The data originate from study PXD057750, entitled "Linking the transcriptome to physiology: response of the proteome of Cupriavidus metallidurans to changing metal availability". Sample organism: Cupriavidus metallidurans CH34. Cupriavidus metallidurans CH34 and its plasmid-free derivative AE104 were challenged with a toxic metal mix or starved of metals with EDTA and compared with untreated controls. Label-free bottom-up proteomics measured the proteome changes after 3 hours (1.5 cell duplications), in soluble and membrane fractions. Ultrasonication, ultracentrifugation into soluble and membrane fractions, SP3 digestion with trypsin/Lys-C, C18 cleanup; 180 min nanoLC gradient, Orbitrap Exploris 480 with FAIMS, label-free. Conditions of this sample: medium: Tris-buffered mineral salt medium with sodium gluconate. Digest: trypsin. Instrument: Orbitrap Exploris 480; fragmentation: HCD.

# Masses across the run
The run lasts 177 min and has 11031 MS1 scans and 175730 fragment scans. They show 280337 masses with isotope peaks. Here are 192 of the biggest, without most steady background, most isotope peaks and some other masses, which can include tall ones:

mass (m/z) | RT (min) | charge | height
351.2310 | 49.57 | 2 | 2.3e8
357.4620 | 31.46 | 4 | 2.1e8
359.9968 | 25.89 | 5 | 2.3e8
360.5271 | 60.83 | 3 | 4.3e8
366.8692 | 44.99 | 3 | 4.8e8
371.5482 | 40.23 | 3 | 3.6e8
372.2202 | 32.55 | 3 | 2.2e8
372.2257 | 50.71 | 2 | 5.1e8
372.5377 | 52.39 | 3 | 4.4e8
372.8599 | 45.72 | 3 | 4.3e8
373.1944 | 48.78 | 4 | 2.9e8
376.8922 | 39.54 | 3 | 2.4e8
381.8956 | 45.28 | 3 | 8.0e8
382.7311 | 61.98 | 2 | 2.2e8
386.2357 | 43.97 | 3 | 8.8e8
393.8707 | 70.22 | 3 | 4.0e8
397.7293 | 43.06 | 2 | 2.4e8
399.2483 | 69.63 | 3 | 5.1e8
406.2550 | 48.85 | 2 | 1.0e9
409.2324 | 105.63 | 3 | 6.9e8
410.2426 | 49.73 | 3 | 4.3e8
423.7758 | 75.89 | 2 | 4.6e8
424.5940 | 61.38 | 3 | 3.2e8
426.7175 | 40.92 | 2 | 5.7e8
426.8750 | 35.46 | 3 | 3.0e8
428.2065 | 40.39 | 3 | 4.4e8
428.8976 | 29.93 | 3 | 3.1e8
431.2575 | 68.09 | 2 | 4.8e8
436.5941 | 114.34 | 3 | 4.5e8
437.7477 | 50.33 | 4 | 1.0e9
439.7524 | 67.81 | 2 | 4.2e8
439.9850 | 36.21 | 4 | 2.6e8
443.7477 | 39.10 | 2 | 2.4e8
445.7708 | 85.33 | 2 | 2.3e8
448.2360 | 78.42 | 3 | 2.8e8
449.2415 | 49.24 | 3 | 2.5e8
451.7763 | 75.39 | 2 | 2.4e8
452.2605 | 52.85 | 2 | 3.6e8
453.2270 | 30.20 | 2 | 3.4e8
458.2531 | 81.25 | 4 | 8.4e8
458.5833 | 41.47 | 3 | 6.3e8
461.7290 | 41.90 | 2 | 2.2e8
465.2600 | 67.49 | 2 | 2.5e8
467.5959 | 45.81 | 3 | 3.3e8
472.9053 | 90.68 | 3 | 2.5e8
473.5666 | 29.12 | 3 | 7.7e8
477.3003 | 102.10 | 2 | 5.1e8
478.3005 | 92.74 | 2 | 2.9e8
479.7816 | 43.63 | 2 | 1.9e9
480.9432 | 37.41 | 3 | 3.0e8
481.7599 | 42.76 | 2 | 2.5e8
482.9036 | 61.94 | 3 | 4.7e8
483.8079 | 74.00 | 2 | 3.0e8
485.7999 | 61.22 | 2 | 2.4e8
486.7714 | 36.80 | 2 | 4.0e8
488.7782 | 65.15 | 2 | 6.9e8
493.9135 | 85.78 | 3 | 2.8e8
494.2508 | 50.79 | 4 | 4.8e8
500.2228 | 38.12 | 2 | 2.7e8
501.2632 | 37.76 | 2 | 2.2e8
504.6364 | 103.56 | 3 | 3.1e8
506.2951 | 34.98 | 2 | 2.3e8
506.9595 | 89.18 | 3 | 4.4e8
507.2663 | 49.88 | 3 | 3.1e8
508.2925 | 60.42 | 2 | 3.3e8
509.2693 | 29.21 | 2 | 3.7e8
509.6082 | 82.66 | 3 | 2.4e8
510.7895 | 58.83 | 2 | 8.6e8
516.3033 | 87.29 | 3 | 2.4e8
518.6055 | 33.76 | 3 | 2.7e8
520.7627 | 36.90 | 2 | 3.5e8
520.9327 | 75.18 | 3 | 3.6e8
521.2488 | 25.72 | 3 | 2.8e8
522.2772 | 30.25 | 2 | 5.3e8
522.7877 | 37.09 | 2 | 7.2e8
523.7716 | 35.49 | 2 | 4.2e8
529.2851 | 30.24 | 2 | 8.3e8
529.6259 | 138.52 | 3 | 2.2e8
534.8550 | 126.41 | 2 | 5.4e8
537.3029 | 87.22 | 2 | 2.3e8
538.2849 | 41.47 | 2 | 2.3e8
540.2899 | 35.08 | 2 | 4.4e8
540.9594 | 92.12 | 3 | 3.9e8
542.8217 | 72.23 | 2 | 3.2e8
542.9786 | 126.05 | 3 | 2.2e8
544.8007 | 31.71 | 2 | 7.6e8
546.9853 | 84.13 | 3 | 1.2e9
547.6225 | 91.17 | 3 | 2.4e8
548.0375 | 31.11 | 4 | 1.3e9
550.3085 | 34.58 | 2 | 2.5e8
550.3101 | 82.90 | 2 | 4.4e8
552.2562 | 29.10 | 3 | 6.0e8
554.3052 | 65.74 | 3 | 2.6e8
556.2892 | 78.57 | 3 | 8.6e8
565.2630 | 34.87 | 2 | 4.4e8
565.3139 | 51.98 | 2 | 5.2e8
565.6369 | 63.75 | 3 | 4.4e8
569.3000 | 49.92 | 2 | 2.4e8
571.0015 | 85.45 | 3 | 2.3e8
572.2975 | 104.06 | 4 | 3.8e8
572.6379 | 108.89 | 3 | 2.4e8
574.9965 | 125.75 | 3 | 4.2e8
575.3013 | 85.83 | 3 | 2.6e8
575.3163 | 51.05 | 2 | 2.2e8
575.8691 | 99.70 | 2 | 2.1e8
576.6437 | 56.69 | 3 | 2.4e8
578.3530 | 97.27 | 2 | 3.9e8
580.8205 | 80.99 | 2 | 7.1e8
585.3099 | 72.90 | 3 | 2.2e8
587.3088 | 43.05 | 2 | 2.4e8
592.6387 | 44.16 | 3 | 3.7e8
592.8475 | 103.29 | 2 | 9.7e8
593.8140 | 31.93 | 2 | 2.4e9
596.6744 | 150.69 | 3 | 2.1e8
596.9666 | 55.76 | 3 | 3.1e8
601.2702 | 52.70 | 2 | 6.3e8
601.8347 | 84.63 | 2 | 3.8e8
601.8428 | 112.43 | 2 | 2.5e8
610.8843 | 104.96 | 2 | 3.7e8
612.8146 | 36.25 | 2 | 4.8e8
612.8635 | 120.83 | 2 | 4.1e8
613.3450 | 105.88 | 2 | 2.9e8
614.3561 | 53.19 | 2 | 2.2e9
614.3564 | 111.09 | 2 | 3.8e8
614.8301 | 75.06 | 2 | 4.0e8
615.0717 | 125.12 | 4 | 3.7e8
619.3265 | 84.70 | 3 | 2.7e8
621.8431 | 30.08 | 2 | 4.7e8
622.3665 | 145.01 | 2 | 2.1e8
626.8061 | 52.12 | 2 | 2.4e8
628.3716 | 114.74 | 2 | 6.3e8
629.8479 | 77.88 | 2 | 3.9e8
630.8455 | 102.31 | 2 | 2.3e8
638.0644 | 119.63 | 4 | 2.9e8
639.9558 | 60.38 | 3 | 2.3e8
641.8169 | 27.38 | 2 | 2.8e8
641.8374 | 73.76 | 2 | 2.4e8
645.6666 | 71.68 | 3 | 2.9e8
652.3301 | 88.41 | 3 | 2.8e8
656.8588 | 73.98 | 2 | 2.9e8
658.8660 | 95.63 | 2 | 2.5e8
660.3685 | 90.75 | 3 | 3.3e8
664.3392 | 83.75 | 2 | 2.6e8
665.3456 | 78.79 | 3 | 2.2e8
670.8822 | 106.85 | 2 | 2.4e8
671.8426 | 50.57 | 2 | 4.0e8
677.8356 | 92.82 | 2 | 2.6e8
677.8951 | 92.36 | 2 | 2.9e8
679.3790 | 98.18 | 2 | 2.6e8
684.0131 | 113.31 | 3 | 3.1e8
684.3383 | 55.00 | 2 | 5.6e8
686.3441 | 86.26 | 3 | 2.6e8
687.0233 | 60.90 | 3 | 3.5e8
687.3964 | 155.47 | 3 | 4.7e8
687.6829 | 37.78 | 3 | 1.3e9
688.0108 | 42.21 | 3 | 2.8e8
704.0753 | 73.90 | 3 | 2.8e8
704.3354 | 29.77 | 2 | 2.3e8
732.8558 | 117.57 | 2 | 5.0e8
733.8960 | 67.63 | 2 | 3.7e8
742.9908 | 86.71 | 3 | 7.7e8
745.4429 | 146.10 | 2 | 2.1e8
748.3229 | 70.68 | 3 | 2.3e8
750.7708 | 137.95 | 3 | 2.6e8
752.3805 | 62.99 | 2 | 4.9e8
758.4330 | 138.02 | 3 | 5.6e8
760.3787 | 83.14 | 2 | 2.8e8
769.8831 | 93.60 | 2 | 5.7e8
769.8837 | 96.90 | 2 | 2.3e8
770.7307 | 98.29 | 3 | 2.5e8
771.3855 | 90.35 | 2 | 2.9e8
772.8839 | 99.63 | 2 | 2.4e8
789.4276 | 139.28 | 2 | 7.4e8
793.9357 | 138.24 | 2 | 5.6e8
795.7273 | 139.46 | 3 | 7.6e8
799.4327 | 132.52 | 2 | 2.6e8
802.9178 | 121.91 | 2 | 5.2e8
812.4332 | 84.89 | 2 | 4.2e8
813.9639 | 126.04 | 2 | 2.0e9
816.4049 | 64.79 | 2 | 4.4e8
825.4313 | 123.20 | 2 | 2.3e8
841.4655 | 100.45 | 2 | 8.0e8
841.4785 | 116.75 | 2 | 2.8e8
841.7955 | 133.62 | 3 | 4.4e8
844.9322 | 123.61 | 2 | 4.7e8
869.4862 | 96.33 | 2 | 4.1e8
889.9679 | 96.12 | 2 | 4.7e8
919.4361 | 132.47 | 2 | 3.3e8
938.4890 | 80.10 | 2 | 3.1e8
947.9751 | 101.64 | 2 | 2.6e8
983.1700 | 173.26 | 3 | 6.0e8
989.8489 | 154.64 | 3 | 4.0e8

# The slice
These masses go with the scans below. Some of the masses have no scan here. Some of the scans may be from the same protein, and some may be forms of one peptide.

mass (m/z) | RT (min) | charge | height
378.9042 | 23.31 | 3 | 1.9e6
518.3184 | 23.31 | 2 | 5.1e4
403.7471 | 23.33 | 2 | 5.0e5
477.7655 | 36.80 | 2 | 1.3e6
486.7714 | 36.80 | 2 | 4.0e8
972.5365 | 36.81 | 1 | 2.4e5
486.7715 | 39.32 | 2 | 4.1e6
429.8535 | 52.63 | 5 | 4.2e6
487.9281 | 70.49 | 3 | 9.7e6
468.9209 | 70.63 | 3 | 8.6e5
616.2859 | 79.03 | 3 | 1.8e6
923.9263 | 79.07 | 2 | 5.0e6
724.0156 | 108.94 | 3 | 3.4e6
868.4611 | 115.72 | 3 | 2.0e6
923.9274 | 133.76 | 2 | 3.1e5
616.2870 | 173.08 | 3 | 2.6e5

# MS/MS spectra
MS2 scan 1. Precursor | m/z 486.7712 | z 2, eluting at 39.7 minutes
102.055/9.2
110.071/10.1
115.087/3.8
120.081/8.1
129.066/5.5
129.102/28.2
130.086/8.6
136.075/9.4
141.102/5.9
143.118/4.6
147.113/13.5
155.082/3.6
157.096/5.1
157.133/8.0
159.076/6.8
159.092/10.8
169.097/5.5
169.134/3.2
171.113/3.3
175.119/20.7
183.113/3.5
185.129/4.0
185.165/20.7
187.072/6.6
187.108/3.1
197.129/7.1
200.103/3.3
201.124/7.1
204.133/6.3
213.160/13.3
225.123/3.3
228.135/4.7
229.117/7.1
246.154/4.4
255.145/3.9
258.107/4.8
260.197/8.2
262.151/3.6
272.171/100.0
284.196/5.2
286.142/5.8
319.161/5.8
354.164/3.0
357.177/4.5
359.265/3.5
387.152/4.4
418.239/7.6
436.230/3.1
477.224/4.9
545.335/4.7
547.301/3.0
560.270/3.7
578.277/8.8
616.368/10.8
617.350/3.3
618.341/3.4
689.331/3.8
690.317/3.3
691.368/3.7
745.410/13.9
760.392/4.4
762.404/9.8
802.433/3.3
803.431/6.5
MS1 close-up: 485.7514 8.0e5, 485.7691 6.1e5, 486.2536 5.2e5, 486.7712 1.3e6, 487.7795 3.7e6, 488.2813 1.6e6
Interpreted peaks: 129.10 -> y1-H2O, 745.41 -> y7, 147.11 -> y1, 616.37 -> y6, 102.06 -> immonium E, 130.09 -> y1-NH3, 260.20 -> y2, 129.07 -> b2, 228.14 -> b3, 545.34 -> y5, 357.18 -> b4, 359.27 -> y3
Candidate: AGVEAGEVIK, probability 90%
Protein: Large ribosomal subunit protein uL3 (rplC, Q1LI37)

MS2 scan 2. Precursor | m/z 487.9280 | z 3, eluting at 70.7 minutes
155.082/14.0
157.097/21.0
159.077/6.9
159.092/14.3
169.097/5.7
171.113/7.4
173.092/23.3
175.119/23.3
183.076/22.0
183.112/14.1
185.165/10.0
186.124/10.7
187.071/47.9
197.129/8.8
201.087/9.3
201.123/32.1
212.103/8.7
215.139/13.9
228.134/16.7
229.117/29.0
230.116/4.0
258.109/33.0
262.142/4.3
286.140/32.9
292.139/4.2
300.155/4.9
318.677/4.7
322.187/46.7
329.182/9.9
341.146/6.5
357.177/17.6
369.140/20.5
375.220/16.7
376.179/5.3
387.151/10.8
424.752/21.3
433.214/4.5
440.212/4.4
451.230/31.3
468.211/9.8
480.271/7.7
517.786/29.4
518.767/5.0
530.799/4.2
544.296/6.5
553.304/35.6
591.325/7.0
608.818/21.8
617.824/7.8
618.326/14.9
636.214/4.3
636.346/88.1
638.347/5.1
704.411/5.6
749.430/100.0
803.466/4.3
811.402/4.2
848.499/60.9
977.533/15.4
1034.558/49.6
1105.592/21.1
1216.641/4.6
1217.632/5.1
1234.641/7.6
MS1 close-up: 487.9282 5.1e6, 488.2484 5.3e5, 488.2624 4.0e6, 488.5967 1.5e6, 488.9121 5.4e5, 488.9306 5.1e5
Relative to scan 1, this peptide measures about 489.23 Da heavier. Recurring here: that scan's b3 and b4. Moved by the same mass: scan 1's y1 to 636.35 (y4 here), y2 to 749.43 (y5 here), y3 to 848.50 (y6 here), y5 to 1034.56 (y8 here), y6 to 1105.59 (y9 here).
Interpreted peaks: 749.43 -> y5, 636.35 -> y4, 848.50 -> y6, 1034.56 -> y8, 187.07 -> GE internal, 322.19 -> y2, 553.30 -> y9++, 258.11 -> EAG internal, 286.14 -> GVE internal, 201.12 -> VE-CO internal, 451.23 -> y3, 517.79 -> y8++, 229.12 -> VE internal, 175.12 -> y1, 173.09 -> EA-CO internal, 183.08 -> EA-H2O internal, 608.82 -> y10-H2O++, 424.75 -> y6++, 1105.59 -> y9, 157.10 -> GV internal, 357.18 -> b4, 228.13 -> b3, 375.22 -> y5++, 977.53 -> y7, 387.15 -> EAGE internal, 329.18 -> a4, 201.09 -> EA internal, 617.82 -> y10++, 480.27 -> y7-H2O++, 1234.64 -> y10, 159.08 -> GE-CO internal, 544.30 -> y9-H2O++, 300.16 -> VEA internal, 318.68 -> y4++, 1216.64 -> y10-H2O
Candidate: AGVEAGEVIK(cam)EFR, probability 90%
Protein: Large ribosomal subunit protein uL3 (rplC, Q1LI37)

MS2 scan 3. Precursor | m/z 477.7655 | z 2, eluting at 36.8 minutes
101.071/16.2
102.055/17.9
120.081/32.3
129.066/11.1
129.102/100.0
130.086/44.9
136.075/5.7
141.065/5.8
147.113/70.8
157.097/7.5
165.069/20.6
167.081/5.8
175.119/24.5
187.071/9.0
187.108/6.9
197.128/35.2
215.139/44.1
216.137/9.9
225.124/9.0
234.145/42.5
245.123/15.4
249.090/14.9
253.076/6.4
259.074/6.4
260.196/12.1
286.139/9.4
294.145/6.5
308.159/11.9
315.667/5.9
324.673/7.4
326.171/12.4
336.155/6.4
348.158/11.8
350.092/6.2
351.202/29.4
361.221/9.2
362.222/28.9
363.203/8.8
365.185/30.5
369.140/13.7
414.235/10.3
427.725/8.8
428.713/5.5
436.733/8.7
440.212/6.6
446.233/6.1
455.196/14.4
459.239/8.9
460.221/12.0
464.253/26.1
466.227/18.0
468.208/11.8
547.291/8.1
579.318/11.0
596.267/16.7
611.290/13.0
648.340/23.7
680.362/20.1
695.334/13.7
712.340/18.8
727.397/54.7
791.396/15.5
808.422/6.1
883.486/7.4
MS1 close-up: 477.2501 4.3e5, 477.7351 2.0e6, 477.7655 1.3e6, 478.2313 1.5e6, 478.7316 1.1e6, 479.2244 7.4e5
Interpreted peaks: 129.10 -> y1-H2O, 147.11 -> y1, 727.40 -> y7, 130.09 -> y1-NH3, 102.06 -> immonium E, 596.27 -> b7, 101.07 -> a2, 695.33 -> b8, 369.14 -> EAGE(-h2o) internal, 260.20 -> y2, 129.07 -> b2, 286.14 -> GVE internal, 883.49 -> y9, 808.42 -> b9
Candidate: AGVEAGE(-h2o)VIK, probability 45%; alternatively AGVE(-h2o)AGEVIK, probability 40%; alternatively another sequence or form, probability 15%
Protein: Large ribosomal subunit protein uL3 (rplC, Q1LI37)

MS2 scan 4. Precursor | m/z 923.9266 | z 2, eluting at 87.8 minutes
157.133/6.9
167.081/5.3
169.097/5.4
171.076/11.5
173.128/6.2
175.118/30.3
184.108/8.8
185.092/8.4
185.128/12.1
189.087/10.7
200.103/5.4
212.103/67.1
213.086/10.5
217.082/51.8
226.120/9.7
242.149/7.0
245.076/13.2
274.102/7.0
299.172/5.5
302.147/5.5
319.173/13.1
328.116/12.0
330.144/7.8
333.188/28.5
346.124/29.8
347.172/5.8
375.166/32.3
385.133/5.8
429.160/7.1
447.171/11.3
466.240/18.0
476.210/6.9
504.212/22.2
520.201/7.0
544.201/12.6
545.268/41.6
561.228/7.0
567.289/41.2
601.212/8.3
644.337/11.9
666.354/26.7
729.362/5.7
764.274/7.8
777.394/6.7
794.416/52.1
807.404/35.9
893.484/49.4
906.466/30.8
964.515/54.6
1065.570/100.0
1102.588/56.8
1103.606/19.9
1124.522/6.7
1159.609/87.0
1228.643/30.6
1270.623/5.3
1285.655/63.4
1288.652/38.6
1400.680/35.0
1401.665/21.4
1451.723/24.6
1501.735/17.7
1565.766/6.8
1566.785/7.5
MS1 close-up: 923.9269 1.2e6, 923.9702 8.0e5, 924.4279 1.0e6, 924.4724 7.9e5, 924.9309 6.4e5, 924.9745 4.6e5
Interpreted peaks: 1065.57 -> y10, 1285.66 -> y12, 964.52 -> y9, 794.42 -> y7, 217.08 -> b2, 893.48 -> y8, 567.29 -> y5, 1400.68 -> y13, 1228.64 -> y11, 175.12 -> y1, 346.12 -> b3, 666.35 -> y6, 466.24 -> y4, 1501.74 -> y14, 245.08 -> DE internal, 319.17 -> y3, 328.12 -> b3-H2O, 447.17 -> b4, 189.09 -> a2, 601.21 -> b6-H2O, 764.27 -> b7-H2O, 429.16 -> b4-H2O, 274.10 -> TDG internal, 777.39 -> y7-NH3, 299.17 -> AVQ internal, 302.15 -> y3-NH3
Candidate: TDETDGYTAVQVTFGSR, probability 99%
Protein: Large ribosomal subunit protein uL3 (rplC, Q1LI37)
Likely co-fragmented peptide: IAPNYEGPVVYVPDASR, charge 2, m/z 923.97; its peaks: 185.13 -> b2, 333.19 -> y3, 545.27 -> y5, 644.34 -> y6, 807.40 -> y7, 906.47 -> y8, 1102.59 -> y10, 1159.61 -> y11, 1288.65 -> y12, 1451.72 -> y13, 1565.77 -> y14

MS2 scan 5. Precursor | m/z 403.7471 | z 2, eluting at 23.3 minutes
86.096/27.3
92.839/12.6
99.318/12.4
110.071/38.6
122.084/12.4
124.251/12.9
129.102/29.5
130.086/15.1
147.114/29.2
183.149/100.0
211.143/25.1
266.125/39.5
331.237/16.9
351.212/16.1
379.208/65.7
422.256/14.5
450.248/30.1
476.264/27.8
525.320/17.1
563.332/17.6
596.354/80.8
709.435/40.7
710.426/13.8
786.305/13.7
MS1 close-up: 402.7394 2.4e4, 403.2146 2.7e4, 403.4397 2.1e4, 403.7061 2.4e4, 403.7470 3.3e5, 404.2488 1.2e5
Interpreted peaks: 183.15 -> a2, 596.35 -> y6, 379.21 -> LAGH internal, 709.44 -> y7, 266.13 -> AGH internal, 110.07 -> immonium H, 129.10 -> y1-H2O, 147.11 -> y1, 476.26 -> b5, 86.10 -> immonium L/I, 211.14 -> b2, 525.32 -> y5, 331.24 -> y3, 130.09 -> y1-NH3
Candidate: PLAGHLAK, probability 99%
Protein: Large ribosomal subunit protein uL3 (rplC, Q1LI37)

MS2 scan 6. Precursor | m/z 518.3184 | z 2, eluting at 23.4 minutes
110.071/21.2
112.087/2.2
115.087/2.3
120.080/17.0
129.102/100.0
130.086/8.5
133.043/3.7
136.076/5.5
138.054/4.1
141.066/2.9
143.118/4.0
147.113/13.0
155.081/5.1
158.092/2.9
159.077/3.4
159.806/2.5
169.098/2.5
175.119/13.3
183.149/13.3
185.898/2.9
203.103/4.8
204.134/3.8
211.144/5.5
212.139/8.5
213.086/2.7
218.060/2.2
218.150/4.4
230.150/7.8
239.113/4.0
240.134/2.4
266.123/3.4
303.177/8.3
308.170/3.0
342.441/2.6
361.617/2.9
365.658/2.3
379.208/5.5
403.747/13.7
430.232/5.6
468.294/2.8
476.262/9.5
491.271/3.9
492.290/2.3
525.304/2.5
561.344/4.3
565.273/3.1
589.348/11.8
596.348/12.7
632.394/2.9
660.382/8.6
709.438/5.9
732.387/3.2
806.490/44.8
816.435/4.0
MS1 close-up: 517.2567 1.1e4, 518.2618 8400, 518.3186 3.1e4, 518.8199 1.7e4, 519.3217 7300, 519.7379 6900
Against scan 5, this peptide measures about 229.14 Da heavier. Shared peaks include that scan's y1, y6 and y7.
Interpreted peaks: 129.10 -> y1-H2O, 806.49 -> y8, 110.07 -> immonium H, 403.75 -> y8++, 147.11 -> y1, 596.35 -> y6, 589.35 -> PLAGHL internal, 476.26 -> PLAGH internal, 212.14 -> b2-H2O, 130.09 -> y1-NH3, 230.15 -> b2, 709.44 -> y7, 379.21 -> LAGH internal, 218.15 -> y2, 266.12 -> AGH internal, 308.17 -> GHL internal, 468.29 -> y4
Candidate: TKPLAGHLAK, probability 99%
Protein: Large ribosomal subunit protein uL3 (rplC, Q1LI37)

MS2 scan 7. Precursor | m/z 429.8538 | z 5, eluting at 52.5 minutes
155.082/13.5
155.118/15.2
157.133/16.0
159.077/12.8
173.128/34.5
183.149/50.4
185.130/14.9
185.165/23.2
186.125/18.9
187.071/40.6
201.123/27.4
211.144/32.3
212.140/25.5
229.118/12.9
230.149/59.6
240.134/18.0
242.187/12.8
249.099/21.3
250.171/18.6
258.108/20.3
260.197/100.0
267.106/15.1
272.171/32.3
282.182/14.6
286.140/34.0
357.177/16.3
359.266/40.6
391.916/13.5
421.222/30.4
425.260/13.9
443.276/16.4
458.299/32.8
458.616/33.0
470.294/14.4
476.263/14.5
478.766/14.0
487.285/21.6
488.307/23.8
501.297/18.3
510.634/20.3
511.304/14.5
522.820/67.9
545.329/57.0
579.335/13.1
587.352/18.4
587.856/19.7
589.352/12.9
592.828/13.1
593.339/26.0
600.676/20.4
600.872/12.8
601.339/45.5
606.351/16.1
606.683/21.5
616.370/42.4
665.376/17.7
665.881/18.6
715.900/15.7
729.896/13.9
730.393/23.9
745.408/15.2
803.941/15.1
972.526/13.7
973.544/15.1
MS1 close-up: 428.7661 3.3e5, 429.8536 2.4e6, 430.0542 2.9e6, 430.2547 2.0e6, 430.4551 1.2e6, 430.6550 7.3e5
Against scan 1, the neutral mass is about 1172.70 Da heavier. Shared peaks include that scan's y2, y3, y5, y6 and y7.
Interpreted peaks: 260.20 -> y2, 545.33 -> y5, 616.37 -> y6, 359.27 -> y3, 173.13 -> a2, 286.14 -> GVE internal, 201.12 -> b2, 488.31 -> y4, 606.68 -> y18+++ M+1, 258.11 -> EAG internal, 510.63 -> b15+++, 587.86 -> b11++ M+1, 587.35 -> b11++, 357.18 -> AGVE internal, 606.35 -> y18+++, 745.41 -> y7, 803.94 -> y16++, 282.18 -> PLA internal, 476.26 -> PLAGH internal, 470.29 -> y4-H2O, 972.53 -> y10, 391.92 -> b11+++, 579.34 -> y11++, 242.19 -> y2-H2O
Candidate: VTKPLAGHLAK(cam)AGVEAGEVIK, probability 50%; alternatively VTK(cam)PLAGHLAKAGVEAGEVIK, probability 10%; alternatively VTKPLAGH(cam)LAKAGVEAGEVIK, probability 5%; alternatively another sequence or form, probability 35%
Protein: Large ribosomal subunit protein uL3 (rplC, Q1LI37), if the peptide is right

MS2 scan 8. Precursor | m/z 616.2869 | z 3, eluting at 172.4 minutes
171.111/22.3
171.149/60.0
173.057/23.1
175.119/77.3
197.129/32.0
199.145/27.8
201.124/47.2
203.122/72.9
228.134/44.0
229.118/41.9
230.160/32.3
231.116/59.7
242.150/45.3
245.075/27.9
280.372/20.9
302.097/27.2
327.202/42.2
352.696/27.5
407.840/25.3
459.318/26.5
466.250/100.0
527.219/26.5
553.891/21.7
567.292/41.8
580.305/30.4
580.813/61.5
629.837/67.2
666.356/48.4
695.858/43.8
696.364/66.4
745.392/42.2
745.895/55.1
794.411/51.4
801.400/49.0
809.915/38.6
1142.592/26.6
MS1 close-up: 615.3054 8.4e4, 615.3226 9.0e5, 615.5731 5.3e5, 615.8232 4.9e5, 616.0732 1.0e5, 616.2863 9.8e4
The same neutral mass as scan 4, at another charge, but 85 min later. The peaks in common include that scan's y1, y4, y5, y6 and y7.
Interpreted peaks: 466.25 -> y4, 175.12 -> y1, 794.41 -> y7, 666.36 -> y6, 327.20 -> VQV internal, 567.29 -> y5
Candidate: TDETDGYTAVQVTFGSR, probability 90%
Protein: Large ribosomal subunit protein uL3 (rplC, Q1LI37)

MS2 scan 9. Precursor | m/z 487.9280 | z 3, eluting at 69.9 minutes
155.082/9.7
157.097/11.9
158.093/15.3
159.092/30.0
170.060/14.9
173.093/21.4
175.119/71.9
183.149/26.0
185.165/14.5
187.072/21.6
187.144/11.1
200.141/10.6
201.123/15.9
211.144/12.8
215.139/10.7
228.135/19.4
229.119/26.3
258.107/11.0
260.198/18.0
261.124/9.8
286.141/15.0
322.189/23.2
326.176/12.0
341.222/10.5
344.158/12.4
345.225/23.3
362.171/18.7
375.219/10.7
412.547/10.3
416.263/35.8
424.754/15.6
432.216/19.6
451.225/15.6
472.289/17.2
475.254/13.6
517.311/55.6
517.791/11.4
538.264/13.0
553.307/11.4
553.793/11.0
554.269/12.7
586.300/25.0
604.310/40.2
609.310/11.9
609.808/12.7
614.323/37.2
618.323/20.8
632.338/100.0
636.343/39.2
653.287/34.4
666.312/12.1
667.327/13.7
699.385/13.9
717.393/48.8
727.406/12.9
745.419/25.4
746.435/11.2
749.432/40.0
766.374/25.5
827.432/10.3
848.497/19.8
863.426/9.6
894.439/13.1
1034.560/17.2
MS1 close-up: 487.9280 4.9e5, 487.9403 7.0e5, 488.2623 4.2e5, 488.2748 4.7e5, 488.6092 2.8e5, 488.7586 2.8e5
The same precursor as scan 2. The peaks in common include scan 2's y4, y5, y5++, y6, y6++, y8, y8++ and y9++.
Interpreted peaks: 175.12 -> y1, 749.43 -> y5, 636.34 -> y4, 322.19 -> y2, 848.50 -> y6, 228.14 -> b3, 1034.56 -> y8, 451.23 -> y3, 424.75 -> y6++, 158.09 -> y1-NH3, 286.14 -> GVE internal, 609.81 -> y10-NH3++ M+1, 609.31 -> y10-NH3++, 517.79 -> y8++, 553.31 -> y9++, 258.11 -> EAG internal, 375.22 -> y5++, 200.14 -> a3
Candidate: AGVEAGEVIK(cam)EFR, probability 90%
Protein: Large ribosomal subunit protein uL3 (rplC, Q1LI37)

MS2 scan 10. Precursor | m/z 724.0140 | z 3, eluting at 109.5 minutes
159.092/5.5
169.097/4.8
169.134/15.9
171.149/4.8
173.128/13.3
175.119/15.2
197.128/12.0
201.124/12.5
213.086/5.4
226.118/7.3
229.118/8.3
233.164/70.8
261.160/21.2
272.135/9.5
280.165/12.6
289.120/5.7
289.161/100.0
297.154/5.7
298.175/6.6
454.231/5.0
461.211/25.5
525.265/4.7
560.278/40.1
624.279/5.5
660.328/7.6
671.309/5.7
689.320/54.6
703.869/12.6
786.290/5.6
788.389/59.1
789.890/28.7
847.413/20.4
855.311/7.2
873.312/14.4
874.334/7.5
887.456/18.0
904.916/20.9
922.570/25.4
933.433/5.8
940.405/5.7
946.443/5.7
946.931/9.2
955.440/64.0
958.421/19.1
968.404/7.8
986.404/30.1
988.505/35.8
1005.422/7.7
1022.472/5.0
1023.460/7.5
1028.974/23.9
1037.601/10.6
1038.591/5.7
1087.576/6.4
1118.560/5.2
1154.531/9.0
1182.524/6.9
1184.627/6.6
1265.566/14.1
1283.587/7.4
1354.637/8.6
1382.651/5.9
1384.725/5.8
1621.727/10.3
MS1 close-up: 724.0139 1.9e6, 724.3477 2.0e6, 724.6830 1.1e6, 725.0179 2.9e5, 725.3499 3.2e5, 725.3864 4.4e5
Interpreted peaks: 289.16 -> y2, 233.16 -> a2, 955.44 -> y18++, 788.39 -> y7, 689.32 -> y6, 560.28 -> y5, 988.51 -> y9, 986.40 -> b9, 789.89 -> y15++, 461.21 -> y4, 1028.97 -> y19++, 261.16 -> b2, 904.92 -> y17++, 887.46 -> y8, 169.13 -> PV-CO internal, 175.12 -> y1, 1265.57 -> b12-H2O, 173.13 -> SI-CO internal, 280.17 -> SIP-H2O internal, 201.12 -> SI internal, 197.13 -> PV internal, 272.14 -> y2-NH3, 946.93 -> y18-NH3++, 1154.53 -> a11, 229.12 -> VE internal, 968.40 -> b9-H2O, 855.31 -> b8-H2O, 1182.52 -> b11, 298.18 -> SIP internal, 1184.63 -> y11, 1087.58 -> y10, 1382.65 -> b13, 946.44 -> y18-H2O++, 671.31 -> y6-H2O, 786.29 -> b7
Candidate: IFTDDGDSIPVTVVEVGDNR with a sodium ion in place of a proton (+21.982 Da) (unlocalised), probability 90%
Protein: Large ribosomal subunit protein uL3 (rplC, Q1LI37)

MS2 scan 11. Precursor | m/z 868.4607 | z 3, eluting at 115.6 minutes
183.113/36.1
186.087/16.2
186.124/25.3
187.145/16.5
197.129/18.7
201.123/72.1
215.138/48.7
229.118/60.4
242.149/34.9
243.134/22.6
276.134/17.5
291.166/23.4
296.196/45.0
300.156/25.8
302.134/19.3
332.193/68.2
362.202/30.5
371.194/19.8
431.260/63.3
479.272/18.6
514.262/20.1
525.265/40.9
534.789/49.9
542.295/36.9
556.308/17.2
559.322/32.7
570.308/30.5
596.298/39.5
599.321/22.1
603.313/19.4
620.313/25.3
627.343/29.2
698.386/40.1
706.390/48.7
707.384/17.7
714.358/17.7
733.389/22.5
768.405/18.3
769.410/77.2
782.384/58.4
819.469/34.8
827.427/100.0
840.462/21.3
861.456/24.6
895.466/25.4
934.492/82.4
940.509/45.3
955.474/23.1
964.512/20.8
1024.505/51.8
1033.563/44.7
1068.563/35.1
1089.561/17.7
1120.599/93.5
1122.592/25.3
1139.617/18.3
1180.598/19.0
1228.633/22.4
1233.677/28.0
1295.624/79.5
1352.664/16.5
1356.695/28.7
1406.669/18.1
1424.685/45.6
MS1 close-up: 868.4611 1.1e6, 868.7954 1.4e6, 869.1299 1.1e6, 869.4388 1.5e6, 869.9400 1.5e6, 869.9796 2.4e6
Interpreted peaks: 827.43 -> b8, 1120.60 -> y10, 934.49 -> y8, 201.12 -> a2, 332.19 -> y3, 431.26 -> y4, 229.12 -> b2, 534.79 -> b10++, 215.14 -> EL-CO internal, 706.39 -> y6, 940.51 -> b9, 1033.56 -> y9, 698.39 -> b7, 542.30 -> y5-NH3, 1068.56 -> b10, 242.15 -> LQ internal, 819.47 -> y7, 559.32 -> y5, 570.31 -> b11++, 627.34 -> b6, 1233.68 -> y11, 300.16 -> b3, 1122.59 -> b11-NH3, 243.13 -> EL internal, 733.39 -> b15-H2O++, 371.19 -> b4, 302.13 -> SVD internal, 768.41 -> y15++, 1139.62 -> b11, 276.13 -> FQ internal, 556.31 -> b5, 1352.66 -> b14-H2O, 186.09 -> GQ internal
Candidate: IDAAK(cam)AAELQAGSSLSVDLFQVGQK, probability 90%
Protein: Large ribosomal subunit protein uL3 (rplC, Q1LI37)

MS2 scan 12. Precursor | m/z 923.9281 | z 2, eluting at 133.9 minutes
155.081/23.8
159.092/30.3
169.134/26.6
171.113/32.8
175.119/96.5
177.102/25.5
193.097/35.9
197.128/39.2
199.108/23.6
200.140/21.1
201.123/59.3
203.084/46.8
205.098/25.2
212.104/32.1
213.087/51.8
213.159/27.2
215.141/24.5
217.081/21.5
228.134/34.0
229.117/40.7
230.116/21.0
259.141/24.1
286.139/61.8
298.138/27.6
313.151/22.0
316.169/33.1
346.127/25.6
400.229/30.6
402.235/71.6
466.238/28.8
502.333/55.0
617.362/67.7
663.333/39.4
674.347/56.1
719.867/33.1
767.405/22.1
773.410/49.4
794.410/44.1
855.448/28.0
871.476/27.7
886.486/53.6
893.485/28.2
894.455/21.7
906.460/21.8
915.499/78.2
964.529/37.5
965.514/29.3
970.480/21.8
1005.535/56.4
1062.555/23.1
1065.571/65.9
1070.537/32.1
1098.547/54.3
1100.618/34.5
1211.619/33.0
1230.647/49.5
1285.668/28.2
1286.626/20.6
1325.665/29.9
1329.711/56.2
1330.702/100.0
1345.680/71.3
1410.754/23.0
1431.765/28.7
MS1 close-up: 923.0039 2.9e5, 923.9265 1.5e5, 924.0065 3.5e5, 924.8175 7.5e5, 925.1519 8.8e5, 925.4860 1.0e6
The same neutral mass as scan 8, at another charge, but 39 min earlier. Recurring here: scan 8's y1, y4 and y7.
Interpreted peaks: 175.12 -> y1, 1065.57 -> y10, 794.41 -> y7, 964.53 -> y9, 1211.62 -> y11-NH3, 466.24 -> y4, 893.49 -> y8, 1285.67 -> y12, 346.13 -> b3, 217.08 -> b2
Candidate: TDETDGYTAVQVTFGSR, probability 99%
Protein: Large ribosomal subunit protein uL3 (rplC, Q1LI37)

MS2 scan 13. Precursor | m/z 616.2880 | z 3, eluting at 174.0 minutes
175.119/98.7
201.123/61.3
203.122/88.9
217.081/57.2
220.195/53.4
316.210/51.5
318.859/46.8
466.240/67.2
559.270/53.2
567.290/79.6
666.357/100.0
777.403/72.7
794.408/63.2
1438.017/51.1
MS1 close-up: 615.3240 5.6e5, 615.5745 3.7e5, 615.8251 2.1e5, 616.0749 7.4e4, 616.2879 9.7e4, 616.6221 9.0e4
The same neutral mass as scan 12, in a different charge state, but 40 min later. Shared peaks include that scan's b2, y1, y4 and y7.
Interpreted peaks: 666.36 -> y6, 175.12 -> y1, 567.29 -> y5, 466.24 -> y4, 794.41 -> y7, 201.12 -> VT internal, 217.08 -> b2
Candidate: TDETDGYTAVQVTFGSR, probability 90%
Protein: Large ribosomal subunit protein uL3 (rplC, Q1LI37)

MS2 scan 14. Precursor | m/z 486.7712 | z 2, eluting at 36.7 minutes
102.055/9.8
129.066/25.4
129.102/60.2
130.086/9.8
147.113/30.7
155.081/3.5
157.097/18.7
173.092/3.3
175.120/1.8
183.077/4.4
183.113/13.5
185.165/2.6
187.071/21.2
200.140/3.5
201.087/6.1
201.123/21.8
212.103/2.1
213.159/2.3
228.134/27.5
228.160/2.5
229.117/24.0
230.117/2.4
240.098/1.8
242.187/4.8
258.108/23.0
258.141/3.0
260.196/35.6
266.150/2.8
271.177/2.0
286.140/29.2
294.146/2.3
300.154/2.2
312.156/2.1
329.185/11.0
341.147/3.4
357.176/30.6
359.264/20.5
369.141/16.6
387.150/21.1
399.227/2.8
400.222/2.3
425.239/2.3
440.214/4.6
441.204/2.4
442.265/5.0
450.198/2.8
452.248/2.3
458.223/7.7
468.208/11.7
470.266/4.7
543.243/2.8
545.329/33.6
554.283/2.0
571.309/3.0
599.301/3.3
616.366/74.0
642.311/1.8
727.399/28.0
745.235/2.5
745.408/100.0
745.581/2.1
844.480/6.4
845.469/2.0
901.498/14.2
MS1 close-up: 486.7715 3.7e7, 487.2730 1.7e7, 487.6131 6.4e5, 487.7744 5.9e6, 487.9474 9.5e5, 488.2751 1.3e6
The same precursor as scan 1, but 3 min earlier. The peaks in common include that scan's b3, b4, y1, y2, y3, y5, y6 and y7.
Interpreted peaks: 745.41 -> y7, 616.37 -> y6, 129.10 -> y1-H2O, 260.20 -> y2, 545.33 -> y5, 147.11 -> y1, 357.18 -> b4, 286.14 -> GVE internal, 727.40 -> y7-H2O, 228.13 -> b3, 129.07 -> b2, 229.12 -> VE internal, 258.11 -> EAG internal, 201.12 -> VE-CO internal, 187.07 -> GE internal, 387.15 -> EAGE internal, 359.26 -> y3, 157.10 -> GV internal, 901.50 -> y9, 329.19 -> a4, 102.06 -> immonium E, 130.09 -> y1-NH3, 844.48 -> y8, 201.09 -> EA internal, 242.19 -> y2-H2O, 183.08 -> EA-H2O internal, 200.14 -> a3, 173.09 -> EA-CO internal, 399.23 -> GEVI internal, 185.17 -> VI-CO internal, 213.16 -> VI internal, 300.15 -> VEA internal, 240.10 -> EAG-H2O internal
Candidate: AGVEAGEVIK, probability 99%
Protein: Large ribosomal subunit protein uL3 (rplC, Q1LI37)

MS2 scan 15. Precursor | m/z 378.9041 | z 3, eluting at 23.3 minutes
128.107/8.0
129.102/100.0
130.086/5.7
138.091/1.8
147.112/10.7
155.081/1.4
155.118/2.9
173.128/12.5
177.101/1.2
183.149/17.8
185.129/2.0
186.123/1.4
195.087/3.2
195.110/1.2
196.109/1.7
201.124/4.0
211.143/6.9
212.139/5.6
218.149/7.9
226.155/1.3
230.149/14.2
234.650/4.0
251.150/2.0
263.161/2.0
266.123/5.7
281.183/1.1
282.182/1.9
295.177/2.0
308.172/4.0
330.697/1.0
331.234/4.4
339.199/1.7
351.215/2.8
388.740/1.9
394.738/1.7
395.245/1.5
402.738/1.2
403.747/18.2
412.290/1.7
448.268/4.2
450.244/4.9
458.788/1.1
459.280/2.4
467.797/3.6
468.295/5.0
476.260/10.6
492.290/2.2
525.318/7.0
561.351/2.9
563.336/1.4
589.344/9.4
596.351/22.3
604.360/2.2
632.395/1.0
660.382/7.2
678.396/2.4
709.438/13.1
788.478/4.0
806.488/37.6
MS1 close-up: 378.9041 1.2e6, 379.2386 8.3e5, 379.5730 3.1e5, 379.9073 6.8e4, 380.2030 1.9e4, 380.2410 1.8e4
Compared with scan 6, this peptide measures about 99.07 Da heavier. The two peak together, so the shorter may have broken off the longer in the ion source. Recurring here: scan 6's y1, y2, y4, y6, y7, y8 and y8++.
Interpreted peaks: 129.10 -> y1-H2O, 806.49 -> y8, 596.35 -> y6, 403.75 -> y8++, 709.44 -> y7, 173.13 -> a2, 147.11 -> y1, 476.26 -> PLAGH internal, 589.34 -> PLAGHL internal, 218.15 -> y2, 525.32 -> y5, 130.09 -> y1-NH3, 266.12 -> AGH internal, 468.30 -> y4, 331.23 -> y3, 201.12 -> b2, 308.17 -> GHL internal, 234.65 -> y4++, 467.80 -> y9++, 459.28 -> b9++, 263.16 -> y5++, 282.18 -> PLA internal, 402.74 -> b8++
Candidate: VTKPLAGHLAK, probability 99%
Protein: Large ribosomal subunit protein uL3 (rplC, Q1LI37)

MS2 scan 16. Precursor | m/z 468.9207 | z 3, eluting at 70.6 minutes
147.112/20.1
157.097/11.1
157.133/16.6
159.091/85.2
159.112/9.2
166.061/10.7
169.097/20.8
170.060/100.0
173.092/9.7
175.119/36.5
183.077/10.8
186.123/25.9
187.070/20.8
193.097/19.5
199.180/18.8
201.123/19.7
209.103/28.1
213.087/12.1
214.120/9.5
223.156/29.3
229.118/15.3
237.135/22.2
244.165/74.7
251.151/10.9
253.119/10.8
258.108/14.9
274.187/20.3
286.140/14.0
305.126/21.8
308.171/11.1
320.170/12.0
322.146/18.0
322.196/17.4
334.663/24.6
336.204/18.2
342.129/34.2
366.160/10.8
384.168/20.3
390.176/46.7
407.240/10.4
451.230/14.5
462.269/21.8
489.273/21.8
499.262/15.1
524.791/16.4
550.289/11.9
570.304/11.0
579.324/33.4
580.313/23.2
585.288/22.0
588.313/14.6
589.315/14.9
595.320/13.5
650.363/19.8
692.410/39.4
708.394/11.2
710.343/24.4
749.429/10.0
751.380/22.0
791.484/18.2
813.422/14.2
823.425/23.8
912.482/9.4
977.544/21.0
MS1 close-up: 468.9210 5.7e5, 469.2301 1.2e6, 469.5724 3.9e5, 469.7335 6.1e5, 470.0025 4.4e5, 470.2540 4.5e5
Relative to scan 2, this peptide measures about 57.02 Da lighter. Shared peaks include scan 2's y1 and y3. Moved by the same mass, divided by the ion's charge: scan 2's y4 to 579.32, y5 to 692.41, y6 to 791.48, y8 to 977.54, y8++ to 489.27.
Interpreted peaks: 692.41 -> y5, 175.12 -> y1, 579.32 -> y4, 580.31 -> y10-H2O++, 489.27 -> y8++, 977.54 -> y8, 791.48 -> y6, 524.79 -> y9++, 589.32 -> y10++, 451.23 -> y3
Candidate: AGVEAGEVIKEFR, probability 99%
Protein: Large ribosomal subunit protein uL3 (rplC, Q1LI37)

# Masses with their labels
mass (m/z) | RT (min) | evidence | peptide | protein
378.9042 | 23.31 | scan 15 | VTKPLAGHLAK | rplC
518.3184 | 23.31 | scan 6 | TKPLAGHLAK | rplC
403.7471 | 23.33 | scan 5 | PLAGHLAK | rplC
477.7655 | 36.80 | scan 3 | AGVEAGE(-h2o)VIK (site uncertain) | rplC
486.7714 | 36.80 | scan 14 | AGVEAGEVIK | rplC
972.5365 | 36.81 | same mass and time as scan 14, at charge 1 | AGVEAGEVIK | rplC
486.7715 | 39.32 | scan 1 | AGVEAGEVIK | rplC
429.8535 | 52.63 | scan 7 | VTKPLAGHLAK(cam)AGVEAGEVIK (uncertain) | rplC, if the peptide is right
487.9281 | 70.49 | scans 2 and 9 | AGVEAGEVIK(cam)EFR | rplC
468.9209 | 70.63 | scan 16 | AGVEAGEVIKEFR | rplC
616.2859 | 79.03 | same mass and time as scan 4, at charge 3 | TDETDGYTAVQVTFGSR | rplC
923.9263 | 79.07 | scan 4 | TDETDGYTAVQVTFGSR | rplC
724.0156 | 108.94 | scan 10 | IFTDDGDSIPVTVVEVGDNR, carrying a sodium ion in place of a proton (+21.982 Da) at an undetermined site | rplC
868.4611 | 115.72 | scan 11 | IDAAK(cam)AAELQAGSSLSVDLFQVGQK | rplC
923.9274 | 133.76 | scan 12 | TDETDGYTAVQVTFGSR | rplC
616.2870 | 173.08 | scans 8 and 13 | TDETDGYTAVQVTFGSR | rplC

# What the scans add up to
- Scans 1, 2, 3, 4, 5, 6, 8, 9, 10, 11, 12, 13, 14, 15 and 16: 8 peptides of Large ribosomal subunit protein uL3 (rplC, Q1LI37). These scans cover residues 15-34, 40-56 and 61-109 of its 214 residues. Scan 7 may belong here too.